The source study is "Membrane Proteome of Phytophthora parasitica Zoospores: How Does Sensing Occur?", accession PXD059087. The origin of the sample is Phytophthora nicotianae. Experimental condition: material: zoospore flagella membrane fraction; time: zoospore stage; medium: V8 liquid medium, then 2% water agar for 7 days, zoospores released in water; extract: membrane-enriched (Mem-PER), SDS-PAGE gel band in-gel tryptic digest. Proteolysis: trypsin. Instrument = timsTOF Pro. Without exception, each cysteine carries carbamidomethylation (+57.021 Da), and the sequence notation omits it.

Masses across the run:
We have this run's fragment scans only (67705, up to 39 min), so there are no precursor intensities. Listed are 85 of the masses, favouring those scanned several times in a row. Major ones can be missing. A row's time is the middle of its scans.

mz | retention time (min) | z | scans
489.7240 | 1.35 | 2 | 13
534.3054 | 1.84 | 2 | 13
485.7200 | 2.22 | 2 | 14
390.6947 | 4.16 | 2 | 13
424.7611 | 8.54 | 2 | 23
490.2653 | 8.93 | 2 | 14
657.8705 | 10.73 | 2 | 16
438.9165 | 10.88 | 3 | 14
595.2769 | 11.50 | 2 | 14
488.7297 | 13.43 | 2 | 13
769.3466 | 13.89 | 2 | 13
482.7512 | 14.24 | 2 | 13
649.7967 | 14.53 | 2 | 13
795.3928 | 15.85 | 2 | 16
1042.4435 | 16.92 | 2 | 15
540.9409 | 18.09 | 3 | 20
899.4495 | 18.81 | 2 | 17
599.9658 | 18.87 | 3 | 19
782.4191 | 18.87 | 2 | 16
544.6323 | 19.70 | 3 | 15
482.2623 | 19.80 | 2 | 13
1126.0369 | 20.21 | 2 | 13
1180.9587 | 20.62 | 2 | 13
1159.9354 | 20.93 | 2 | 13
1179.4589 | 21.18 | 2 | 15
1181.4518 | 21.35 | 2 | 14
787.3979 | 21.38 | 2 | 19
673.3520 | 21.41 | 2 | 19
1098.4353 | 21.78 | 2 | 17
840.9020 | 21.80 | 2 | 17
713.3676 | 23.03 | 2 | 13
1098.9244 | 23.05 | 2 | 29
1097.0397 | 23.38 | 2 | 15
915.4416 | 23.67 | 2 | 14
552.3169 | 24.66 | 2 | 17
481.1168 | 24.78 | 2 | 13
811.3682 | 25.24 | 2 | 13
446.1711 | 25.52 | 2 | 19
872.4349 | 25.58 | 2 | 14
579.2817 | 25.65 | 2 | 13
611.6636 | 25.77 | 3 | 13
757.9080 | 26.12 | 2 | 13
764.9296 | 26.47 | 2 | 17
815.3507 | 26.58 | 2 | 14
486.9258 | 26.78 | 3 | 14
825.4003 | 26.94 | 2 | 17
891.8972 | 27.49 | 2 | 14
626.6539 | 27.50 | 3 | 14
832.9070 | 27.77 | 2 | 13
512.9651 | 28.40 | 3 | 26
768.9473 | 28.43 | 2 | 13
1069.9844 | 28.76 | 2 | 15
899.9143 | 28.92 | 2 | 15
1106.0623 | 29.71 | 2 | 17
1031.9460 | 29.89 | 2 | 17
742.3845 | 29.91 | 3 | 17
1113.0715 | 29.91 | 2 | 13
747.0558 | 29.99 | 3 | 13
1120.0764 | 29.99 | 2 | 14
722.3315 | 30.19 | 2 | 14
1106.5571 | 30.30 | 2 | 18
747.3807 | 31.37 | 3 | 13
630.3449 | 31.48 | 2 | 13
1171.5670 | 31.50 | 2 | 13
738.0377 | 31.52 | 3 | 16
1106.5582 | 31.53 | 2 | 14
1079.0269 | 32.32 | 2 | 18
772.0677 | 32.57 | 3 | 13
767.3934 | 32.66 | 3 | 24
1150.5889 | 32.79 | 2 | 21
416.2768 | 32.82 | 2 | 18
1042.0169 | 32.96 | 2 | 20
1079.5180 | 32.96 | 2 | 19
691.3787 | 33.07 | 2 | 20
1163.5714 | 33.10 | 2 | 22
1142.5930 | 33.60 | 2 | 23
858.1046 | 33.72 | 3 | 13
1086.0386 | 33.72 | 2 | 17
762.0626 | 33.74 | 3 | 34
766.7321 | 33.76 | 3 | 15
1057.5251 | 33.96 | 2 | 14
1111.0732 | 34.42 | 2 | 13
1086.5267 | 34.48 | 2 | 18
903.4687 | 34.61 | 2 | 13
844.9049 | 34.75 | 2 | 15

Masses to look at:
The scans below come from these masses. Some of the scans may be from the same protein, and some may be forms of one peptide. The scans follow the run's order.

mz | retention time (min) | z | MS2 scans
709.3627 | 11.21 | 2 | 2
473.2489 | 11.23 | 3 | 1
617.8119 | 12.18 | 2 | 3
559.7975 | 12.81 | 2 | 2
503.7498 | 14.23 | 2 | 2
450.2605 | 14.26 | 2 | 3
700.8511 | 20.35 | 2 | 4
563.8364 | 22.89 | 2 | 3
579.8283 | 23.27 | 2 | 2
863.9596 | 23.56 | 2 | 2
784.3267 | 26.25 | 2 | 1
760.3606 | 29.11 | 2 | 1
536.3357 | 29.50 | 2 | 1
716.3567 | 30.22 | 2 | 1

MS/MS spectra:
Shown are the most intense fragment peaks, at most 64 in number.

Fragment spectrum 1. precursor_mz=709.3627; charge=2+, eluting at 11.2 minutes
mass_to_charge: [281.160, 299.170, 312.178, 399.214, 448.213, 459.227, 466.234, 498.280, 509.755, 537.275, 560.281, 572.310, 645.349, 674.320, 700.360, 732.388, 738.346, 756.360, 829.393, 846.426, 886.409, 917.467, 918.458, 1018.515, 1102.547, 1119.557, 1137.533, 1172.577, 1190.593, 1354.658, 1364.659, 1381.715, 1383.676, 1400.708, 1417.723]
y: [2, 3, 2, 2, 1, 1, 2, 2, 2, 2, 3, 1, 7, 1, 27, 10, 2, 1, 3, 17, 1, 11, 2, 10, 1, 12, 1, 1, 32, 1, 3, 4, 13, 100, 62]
Ion assignments: b3-H2O 281.160, b3 299.170, y2 312.178, y3 399.214, y8(2+) 459.227, y4 498.280, y9(2+) 509.755, y10(2+) 560.281, b6 572.310, y5 645.349, precursor-H2O(2+) 700.360, y6 732.388, b8-NH3 756.360, y7-NH3 829.393, y7 846.426, y8 917.467, y9 1018.515, y10-NH3 1102.547, y10 1119.557, y11-H2O 1172.577, y11 1190.593, precursor 1417.723
Putative IDs: {"QVATTANSFVSHR": "99%"}

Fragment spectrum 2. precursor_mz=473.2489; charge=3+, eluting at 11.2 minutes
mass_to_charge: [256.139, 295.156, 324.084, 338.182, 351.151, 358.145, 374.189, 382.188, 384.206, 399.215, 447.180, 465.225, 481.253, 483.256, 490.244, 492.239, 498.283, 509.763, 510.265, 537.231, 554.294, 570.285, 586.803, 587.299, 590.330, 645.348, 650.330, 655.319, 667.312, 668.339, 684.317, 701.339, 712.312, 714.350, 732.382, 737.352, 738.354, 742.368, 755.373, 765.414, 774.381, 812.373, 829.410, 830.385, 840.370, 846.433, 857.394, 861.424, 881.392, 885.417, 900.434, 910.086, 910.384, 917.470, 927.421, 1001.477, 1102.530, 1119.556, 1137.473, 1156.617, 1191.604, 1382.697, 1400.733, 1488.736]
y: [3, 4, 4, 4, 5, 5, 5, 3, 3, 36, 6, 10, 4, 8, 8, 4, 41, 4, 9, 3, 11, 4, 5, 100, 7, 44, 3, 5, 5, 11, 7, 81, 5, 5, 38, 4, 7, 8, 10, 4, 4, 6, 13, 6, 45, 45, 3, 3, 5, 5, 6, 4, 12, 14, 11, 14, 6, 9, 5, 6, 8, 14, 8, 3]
Same neutral mass as scan 1, at another charge and at about the same time. Recurring here: scan 1's y3, y4, y5, y6, y7, y8, y9(2+) and y10.
Ion assignments: y2-NH3 295.156, y3-NH3 382.188, y3 399.215, y4-NH3 481.253, b5-H2O 483.256, y4 498.283, y9(2+) 509.763, b6-H2O 554.294, y11-H2O(2+) 586.803, y11-NH3(2+) 587.299, y5 645.348, b7-H2O 668.339, y6 732.382, b8-H2O 755.373, y7-NH3 829.410, y7 846.433, y8-NH3 900.434, y8 917.470, y9-NH3 1001.477, y10-NH3 1102.530, y10 1119.556
Putative IDs: {"QVATTANSFVSHR": "99%"}

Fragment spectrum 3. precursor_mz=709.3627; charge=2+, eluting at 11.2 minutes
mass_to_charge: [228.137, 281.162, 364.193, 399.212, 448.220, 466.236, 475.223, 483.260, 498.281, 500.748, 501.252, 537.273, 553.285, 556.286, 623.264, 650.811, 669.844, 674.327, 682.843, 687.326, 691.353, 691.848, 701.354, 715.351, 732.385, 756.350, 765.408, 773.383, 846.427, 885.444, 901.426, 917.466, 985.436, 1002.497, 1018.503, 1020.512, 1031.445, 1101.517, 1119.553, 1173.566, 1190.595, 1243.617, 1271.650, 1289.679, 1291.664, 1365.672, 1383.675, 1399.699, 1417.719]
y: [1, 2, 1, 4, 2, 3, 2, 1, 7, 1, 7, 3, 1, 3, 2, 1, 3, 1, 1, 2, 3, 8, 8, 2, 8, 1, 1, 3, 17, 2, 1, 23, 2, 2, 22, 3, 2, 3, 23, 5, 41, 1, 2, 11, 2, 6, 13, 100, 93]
The same precursor as scan 1 and at about the same time. The peaks in common include that scan's y3, y4, y6, y7, y8, y9, y10 and y11.
Ion assignments: b2 228.137, b3-H2O 281.162, y3 399.212, internal NSFV 448.220, b5-H2O 483.260, y4 498.281, y9-H2O(2+) 500.748, y9-NH3(2+) 501.252, y6-NH3 715.351, y6 732.385, b8-NH3 756.350, b8 773.383, y7 846.427, y8 917.466, b10-NH3 1002.497, y9 1018.503, y10 1119.553, y11-NH3 1173.566, y11 1190.595, b12 1243.617, y12-H2O 1271.650, y12 1289.679, precursor 1417.719
Putative IDs: {"QVATTANSFVSHR": "99%"}

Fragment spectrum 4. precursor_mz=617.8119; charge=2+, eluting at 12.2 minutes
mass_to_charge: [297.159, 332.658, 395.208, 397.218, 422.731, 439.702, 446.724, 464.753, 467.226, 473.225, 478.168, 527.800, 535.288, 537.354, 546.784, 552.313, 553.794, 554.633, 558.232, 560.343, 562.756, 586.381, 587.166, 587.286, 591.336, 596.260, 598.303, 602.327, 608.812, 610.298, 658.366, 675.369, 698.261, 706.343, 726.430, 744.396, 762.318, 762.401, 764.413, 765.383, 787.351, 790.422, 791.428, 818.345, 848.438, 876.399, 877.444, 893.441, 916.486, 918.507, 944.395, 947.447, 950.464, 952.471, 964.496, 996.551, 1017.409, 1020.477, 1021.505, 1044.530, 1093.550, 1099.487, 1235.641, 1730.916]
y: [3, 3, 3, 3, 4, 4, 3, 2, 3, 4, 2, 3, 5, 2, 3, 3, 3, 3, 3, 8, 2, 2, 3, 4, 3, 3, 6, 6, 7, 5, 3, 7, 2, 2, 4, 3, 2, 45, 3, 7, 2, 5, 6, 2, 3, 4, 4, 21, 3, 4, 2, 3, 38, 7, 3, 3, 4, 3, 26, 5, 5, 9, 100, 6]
Ion assignments: y10-NH3(2+) 467.226, y6 560.343, precursor-H2O(2+) 608.812, y7 675.369, y8-H2O 744.396, y8 762.401, y9 893.441, y10 950.464, y11 1021.505
Putative IDs: {"AAAAGMSDGATLAK": "90%"}

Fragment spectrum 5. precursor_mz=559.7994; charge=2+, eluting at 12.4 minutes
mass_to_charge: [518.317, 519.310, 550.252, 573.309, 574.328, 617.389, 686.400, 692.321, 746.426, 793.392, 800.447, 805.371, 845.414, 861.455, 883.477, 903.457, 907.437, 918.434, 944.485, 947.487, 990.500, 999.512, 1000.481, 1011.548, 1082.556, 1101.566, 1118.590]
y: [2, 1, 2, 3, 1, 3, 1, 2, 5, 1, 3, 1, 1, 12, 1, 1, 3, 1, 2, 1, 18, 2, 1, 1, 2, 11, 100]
Ion assignments: y4 518.317, y5 617.389, y6 746.426, b7 845.414, y7 861.455, b8 944.485, y8 990.500, precursor 1118.590
Putative IDs: {"KEDEVMIVR": "99%"}

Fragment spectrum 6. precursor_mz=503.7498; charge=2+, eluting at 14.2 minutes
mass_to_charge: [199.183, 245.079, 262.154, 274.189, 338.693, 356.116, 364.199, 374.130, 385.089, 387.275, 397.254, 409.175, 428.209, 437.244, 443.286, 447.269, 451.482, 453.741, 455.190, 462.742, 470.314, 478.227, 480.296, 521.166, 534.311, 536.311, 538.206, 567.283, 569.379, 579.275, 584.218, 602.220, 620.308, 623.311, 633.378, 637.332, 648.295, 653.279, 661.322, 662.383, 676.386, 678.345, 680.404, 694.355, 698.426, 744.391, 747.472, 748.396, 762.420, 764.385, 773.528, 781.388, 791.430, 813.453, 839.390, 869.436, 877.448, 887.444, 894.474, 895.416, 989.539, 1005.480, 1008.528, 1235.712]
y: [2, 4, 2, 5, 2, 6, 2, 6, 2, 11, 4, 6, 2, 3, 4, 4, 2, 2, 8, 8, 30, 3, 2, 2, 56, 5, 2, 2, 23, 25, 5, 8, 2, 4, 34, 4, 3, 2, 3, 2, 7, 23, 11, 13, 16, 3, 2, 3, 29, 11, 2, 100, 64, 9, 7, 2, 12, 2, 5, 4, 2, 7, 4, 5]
Ion assignments: b2 245.079, y2 274.189, b3-H2O 356.116, y3 387.275, y4-CH4SO 470.314, y4 534.311, y5-CH4SO 569.379, b5-H2O 602.220, y5 633.378, y6-CH4SO 698.426, y6 762.420, y7-CH4SO 813.453, y7 877.448
Putative IDs: {"EDEVM(+15.99)IVR": "99%"}

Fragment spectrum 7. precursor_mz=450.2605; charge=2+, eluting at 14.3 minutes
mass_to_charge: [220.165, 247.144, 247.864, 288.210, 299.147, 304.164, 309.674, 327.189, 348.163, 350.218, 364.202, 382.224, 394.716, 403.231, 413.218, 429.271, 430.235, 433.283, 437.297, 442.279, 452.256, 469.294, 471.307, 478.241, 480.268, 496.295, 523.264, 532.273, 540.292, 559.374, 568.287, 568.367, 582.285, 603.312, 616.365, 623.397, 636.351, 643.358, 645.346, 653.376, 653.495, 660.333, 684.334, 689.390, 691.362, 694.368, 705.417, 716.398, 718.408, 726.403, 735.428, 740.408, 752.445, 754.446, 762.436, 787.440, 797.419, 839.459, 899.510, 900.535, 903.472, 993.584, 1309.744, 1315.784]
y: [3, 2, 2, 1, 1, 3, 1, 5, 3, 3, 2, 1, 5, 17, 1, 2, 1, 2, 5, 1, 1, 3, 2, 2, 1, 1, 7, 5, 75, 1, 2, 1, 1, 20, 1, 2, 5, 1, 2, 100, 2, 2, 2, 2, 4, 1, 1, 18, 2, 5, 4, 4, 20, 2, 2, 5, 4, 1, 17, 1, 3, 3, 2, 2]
Ion assignments: b2 247.144, y2 304.164, y5(2+) 327.189, internal VIH 350.218, y3 403.231, y4-NH3 523.264, y4 540.292, y5-NH3 636.351, y5 653.376, y6-NH3 735.428, y6 752.445, precursor 899.510
Putative IDs: {"FVIHVER": "98%"}

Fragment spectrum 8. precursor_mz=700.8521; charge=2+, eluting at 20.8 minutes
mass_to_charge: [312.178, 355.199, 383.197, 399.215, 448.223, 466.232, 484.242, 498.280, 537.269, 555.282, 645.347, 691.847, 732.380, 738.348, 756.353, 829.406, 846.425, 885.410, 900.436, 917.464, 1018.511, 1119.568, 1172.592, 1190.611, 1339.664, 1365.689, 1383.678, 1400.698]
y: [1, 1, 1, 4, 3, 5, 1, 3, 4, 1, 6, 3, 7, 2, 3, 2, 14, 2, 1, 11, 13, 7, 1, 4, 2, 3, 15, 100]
Relative to scan 1, this peptide measures about 17.02 Da lighter. Shared peaks include that scan's y4, y5, y6, y7, y8, y9, y10 and y11. Moved by the same mass: that scan's b6 to 555.282.
Ion assignments: y2 312.178, a4 355.199, b4 383.197, y3 399.215, internal NSFV 448.223, b5-H2O 466.232, b5 484.242, y4 498.280, b6-H2O 537.269, b6 555.282, y5 645.347, precursor-H2O(2+) 691.847, y6 732.380, b8-H2O 738.348, b8 756.353, y7-NH3 829.406, y7 846.425, b9-H2O 885.410, y8-NH3 900.436, y8 917.464, y9 1018.511, y10 1119.568, y11-H2O 1172.592, y11 1190.611, precursor 1400.698
Putative IDs: {"(-17.03)-QVATTANSFVSHR": "99%"}

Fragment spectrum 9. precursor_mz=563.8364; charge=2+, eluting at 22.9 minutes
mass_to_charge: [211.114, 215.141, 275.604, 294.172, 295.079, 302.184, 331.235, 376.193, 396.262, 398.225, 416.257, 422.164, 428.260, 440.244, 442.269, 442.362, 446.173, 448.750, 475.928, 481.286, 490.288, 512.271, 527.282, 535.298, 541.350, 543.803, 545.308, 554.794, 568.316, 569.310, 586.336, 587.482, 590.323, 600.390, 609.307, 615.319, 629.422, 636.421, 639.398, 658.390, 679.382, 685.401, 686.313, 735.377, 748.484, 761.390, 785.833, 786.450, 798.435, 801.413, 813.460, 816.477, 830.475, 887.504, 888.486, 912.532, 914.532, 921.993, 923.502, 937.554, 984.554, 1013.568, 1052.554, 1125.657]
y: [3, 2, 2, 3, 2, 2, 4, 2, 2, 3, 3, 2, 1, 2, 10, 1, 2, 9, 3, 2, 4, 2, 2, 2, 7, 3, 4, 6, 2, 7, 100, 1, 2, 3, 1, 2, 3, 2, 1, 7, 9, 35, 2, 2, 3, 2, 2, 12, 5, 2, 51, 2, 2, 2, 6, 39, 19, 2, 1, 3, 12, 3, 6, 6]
Ion assignments: b2 215.141, y3 376.193, y7-H2O(2+) 398.225, b4 442.269, y5-H2O 568.316, y5-NH3 569.310, y5 586.336, y6 685.401, y7 813.460, y8 912.532
Putative IDs: {"TLVQVPISNR": "99%"}

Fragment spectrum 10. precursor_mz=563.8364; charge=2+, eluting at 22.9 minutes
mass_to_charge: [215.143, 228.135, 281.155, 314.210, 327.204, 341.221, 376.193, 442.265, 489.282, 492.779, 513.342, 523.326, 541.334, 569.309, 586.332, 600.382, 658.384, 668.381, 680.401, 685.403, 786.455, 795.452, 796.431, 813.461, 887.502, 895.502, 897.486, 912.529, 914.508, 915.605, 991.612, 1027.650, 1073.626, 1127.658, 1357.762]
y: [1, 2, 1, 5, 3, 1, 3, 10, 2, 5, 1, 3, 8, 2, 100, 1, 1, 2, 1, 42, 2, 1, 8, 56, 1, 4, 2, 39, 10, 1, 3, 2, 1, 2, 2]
The same precursor as scan 9 and at about the same time. Recurring here: that scan's b2, b4, y3, y5, y6, y7 and y8.
Ion assignments: b2 215.143, internal VQ 228.135, b3 314.210, internal VQV 327.204, internal LVQ 341.221, y3 376.193, b4 442.265, y4 489.282, a5 513.342, b5-H2O 523.326, b5 541.334, y5-NH3 569.309, y5 586.332, y6-NH3 668.381, y6 685.403, y7-H2O 795.452, y7-NH3 796.431, y7 813.461, y8-NH3 895.502, y8 912.529
Putative IDs: {"TLVQVPISNR": "99%"}

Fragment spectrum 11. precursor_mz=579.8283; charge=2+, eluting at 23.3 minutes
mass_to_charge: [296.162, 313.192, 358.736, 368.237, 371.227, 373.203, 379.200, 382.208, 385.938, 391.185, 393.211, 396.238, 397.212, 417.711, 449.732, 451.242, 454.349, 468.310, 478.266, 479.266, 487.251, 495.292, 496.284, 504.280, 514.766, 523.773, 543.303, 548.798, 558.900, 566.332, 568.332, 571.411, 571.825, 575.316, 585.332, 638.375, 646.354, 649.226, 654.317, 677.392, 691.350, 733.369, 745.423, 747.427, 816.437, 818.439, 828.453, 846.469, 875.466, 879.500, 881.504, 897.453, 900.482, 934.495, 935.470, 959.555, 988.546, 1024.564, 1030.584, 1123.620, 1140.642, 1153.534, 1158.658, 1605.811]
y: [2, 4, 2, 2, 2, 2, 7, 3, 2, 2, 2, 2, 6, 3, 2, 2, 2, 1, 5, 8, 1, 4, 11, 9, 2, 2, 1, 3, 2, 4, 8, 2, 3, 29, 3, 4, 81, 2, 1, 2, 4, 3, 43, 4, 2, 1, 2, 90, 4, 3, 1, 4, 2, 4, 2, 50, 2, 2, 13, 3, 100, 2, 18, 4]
Ion assignments: b3-NH3 296.162, b3 313.192, b4-NH3 397.212, y4-NH3 487.251, b5-H2O 495.292, y4 504.280, b6-H2O 566.332, y5 575.316, y6 646.354, y7 745.423, y8-H2O 828.453, y8 846.469, b9-H2O 879.500, y9 959.555, y10 1030.584, precursor 1158.658
Putative IDs: {"QAITVAALESR": "99%"}

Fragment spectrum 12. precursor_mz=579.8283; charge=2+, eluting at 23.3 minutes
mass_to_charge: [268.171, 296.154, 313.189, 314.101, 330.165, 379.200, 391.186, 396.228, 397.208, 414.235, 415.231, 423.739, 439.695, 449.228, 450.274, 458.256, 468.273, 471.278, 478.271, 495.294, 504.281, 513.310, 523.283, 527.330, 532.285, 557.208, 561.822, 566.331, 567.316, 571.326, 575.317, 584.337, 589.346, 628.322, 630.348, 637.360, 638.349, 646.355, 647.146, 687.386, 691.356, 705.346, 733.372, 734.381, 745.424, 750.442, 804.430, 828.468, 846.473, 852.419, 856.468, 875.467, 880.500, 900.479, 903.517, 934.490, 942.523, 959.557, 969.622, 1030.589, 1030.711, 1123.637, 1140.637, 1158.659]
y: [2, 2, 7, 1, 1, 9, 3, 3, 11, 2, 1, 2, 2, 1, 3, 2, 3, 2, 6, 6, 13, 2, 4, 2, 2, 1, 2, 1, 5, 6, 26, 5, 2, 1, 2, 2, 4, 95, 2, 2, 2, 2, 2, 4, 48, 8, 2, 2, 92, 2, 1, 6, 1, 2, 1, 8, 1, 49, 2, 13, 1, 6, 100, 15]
Same precursor as scan 11 and at about the same time. Recurring here: that scan's b3, y4, y5, y6, y7, y8, y9 and y10.
Ion assignments: b3 313.189, internal LES 330.165, b4-H2O 396.228, b4-NH3 397.208, b4 414.235, y8-NH3(2+) 415.231, y8(2+) 423.739, y9-H2O(2+) 471.278, b5-H2O 495.294, y4 504.281, b5 513.310, b6-H2O 566.331, b6-NH3 567.316, y5 575.317, b6 584.337, b7-NH3 638.349, y6 646.355, y7 745.424, y8-H2O 828.468, y8 846.473, y9-NH3 942.523, y9 959.557, y10 1030.589, precursor 1158.659
Putative IDs: {"QAITVAALESR": "99%"}

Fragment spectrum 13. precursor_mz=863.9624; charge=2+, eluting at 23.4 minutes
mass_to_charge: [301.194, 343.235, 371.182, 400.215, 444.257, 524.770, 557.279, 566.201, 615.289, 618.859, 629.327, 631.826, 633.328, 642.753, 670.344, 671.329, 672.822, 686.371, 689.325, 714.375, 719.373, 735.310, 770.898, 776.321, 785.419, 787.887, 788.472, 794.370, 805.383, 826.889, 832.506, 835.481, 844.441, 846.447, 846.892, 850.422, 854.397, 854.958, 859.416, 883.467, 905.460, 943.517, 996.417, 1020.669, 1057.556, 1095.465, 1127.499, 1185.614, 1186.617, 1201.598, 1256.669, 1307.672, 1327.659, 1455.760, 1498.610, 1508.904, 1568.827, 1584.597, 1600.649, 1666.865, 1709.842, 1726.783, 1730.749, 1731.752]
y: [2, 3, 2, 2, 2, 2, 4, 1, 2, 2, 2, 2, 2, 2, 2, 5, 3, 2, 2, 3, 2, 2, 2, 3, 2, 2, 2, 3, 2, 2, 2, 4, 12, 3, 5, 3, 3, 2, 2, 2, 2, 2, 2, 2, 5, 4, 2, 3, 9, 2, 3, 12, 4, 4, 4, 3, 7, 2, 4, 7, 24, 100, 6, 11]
Ion assignments: y3 343.235, b4 400.215, b7 670.344, y6 686.371, y14-H2O(2+) 719.373, y8 844.441, precursor-H2O(2+) 854.958, b9 883.467, y9 943.517, y10 1057.556, y11 1185.614, y12 1256.669, y13 1327.659, y14 1455.760, y15 1568.827
Putative IDs: {"SALQAAQNVGTEDVPVK": "99%"}

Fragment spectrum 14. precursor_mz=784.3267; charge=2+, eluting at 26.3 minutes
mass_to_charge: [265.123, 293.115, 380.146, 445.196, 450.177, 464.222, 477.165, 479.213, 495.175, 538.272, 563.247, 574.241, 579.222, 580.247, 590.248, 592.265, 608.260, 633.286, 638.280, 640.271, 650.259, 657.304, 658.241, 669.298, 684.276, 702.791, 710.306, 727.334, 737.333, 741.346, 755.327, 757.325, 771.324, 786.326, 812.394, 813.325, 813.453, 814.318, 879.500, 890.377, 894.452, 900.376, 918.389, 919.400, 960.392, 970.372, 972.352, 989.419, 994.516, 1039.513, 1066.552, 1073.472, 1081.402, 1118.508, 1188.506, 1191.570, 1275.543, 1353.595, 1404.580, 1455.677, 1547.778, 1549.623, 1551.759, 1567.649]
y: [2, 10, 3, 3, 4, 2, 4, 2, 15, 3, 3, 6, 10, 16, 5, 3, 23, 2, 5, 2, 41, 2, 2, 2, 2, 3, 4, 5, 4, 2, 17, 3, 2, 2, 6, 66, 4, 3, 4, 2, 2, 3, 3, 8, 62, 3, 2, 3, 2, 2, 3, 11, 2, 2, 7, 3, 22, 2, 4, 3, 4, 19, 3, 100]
Ion assignments: a2 265.123, b2 293.115, b3 380.146, internal ESDL 445.196, y3 450.177, b4-H2O 477.165, b4 495.175, y4 579.222, b5-H2O 590.248, b5 608.260, y10(2+) 638.280, y5 650.259, y11(2+) 702.791, a6 727.334, b6 755.327, y6 813.325, b7-H2O 900.376, b7 918.389, y7 960.392, b8 989.419, y8 1073.472, y9 1188.506, y10 1275.543, y11 1404.580, precursor 1567.649
Putative IDs: {"YESDLFYAECDR": "99%"}

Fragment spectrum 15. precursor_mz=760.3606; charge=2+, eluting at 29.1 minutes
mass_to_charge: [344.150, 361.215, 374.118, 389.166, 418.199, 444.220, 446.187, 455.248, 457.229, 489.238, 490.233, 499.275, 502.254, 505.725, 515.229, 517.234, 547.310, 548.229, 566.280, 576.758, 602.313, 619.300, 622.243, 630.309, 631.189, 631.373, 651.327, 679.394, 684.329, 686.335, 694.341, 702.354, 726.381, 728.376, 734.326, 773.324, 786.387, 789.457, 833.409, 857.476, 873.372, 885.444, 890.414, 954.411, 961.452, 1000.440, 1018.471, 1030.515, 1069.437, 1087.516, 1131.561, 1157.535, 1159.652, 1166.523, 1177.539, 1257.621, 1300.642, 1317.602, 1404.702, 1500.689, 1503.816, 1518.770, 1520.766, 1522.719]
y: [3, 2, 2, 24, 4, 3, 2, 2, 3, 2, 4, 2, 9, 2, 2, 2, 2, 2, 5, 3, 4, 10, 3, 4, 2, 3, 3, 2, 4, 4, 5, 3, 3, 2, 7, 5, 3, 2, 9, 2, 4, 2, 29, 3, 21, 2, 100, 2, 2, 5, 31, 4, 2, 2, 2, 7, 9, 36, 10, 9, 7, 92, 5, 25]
Ion assignments: y3 361.215, internal DEE 374.118, b3 389.166, b4 502.254, y11(2+) 566.280, a6 602.313, y5 619.300, b6 630.309, y6 734.326, b8 786.387, y8-NH3 873.372, y8 890.414, y9 961.452, y10 1018.471, y11 1131.561
Putative IDs: {"AMWIGAGVDEEDVK": "99%"}

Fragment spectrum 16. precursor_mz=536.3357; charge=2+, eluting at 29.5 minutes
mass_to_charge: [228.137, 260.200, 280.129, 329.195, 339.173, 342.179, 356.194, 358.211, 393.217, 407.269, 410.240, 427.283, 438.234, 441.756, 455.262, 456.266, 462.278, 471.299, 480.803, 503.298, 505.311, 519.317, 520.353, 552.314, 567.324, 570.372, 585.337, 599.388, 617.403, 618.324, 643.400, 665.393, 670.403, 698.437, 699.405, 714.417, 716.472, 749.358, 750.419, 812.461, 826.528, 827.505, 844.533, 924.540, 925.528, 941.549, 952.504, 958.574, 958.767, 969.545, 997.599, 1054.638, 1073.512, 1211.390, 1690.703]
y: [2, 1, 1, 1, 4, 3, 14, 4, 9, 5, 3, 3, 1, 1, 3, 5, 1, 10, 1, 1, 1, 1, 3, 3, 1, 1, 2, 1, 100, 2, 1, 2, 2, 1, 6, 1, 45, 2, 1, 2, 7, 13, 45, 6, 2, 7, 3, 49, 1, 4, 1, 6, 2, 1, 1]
Ion assignments: b2 228.137, y2 260.200, b3-NH3 339.173, internal NQV 342.179, b3 356.194, internal PIF 358.211, y3 407.269, b4-NH3 438.234, b4 455.262, internal PIFI 471.299, y4 520.353, b5 552.314, y5 617.403, b6 665.393, y6 716.472, b7 812.461, y7-NH3 827.505, y7 844.533, y8-NH3 941.549, y8 958.574
Putative IDs: {"INQVPIFIK": "99%"}

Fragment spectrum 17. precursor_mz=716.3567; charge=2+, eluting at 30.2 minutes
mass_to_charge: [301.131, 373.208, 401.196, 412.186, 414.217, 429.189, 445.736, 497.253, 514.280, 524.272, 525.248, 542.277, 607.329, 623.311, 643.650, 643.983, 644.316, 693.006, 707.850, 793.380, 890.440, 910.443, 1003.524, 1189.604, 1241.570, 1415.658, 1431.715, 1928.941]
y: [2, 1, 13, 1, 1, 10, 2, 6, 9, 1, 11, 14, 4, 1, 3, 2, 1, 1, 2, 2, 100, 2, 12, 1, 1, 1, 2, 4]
Ion assignments: internal NW 301.131, a4 401.196, internal NWI 414.217, b4 429.189, a5 514.280, b5-NH3 525.248, b5 542.277, precursor-NH3(2+) 707.850, y7 793.380, y8 890.440, y9 1003.524, y10 1189.604, precursor 1431.715
Putative IDs: {"GANWIPADSFPTR": "90%"}

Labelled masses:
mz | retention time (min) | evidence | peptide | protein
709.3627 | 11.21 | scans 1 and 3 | QVATTANSFVSHR | Beta-mannosidase B (W2IYR5)
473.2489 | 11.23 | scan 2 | QVATTANSFVSHR | Beta-mannosidase B (W2IYR5)
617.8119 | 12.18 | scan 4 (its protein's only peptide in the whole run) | AAAAGMSDGATLAK | Uncharacterized protein (W2IRU4) (rests on one peptide)
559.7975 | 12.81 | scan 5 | KEDEVMIVR | 60S ribosomal protein L26-1 (A0A0W8C8N2)
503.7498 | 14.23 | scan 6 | EDEVM(+15.99)IVR | 60S ribosomal protein L26-1 (A0A0W8C8N2)
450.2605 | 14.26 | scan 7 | FVIHVER | 60S ribosomal protein L26-1 (A0A0W8C8N2)
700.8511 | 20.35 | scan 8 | (-17.03)-QVATTANSFVSHR | Beta-mannosidase B (W2IYR5)
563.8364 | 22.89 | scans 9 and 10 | TLVQVPISNR | PA domain-containing protein (W2J2G2)
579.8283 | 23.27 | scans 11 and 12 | QAITVAALESR | Beta-mannosidase B (W2IYR5)
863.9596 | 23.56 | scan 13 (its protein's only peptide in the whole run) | SALQAAQNVGTEDVPVK | Eukaryotic translation initiation factor 2 subunit alpha (W2NX43) (rests on one peptide)
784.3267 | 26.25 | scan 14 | YESDLFYAECDR | Beta-mannosidase B (W2IYR5)
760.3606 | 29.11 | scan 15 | AMWIGAGVDEEDVK | PA domain-containing protein (W2J2G2)
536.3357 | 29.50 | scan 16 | INQVPIFIK | Beta-mannosidase B (W2IYR5)
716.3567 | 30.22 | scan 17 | GANWIPADSFPTR | Beta-mannosidase B (W2IYR5)

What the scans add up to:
- Scans 1, 2, 3, 8, 11, 12, 14, 16 and 17: 5 peptides of Beta-mannosidase B (L916_09329, W2IYR5). These scans cover residues 113-125, 347-368, 405-416 and 775-785 of its 945 residues.
- Scans 5, 6 and 7: 3 peptides of 60S ribosomal protein L26-1 (AM587_10017501, A0A0W8C8N2). These scans cover residues 458-466 and 484-490 of its 551 residues.
- Scans 9, 10 and 15: 2 peptides of PA domain-containing protein (L916_08267, W2J2G2). These scans cover residues 67-76 and 615-628 of its 675 residues.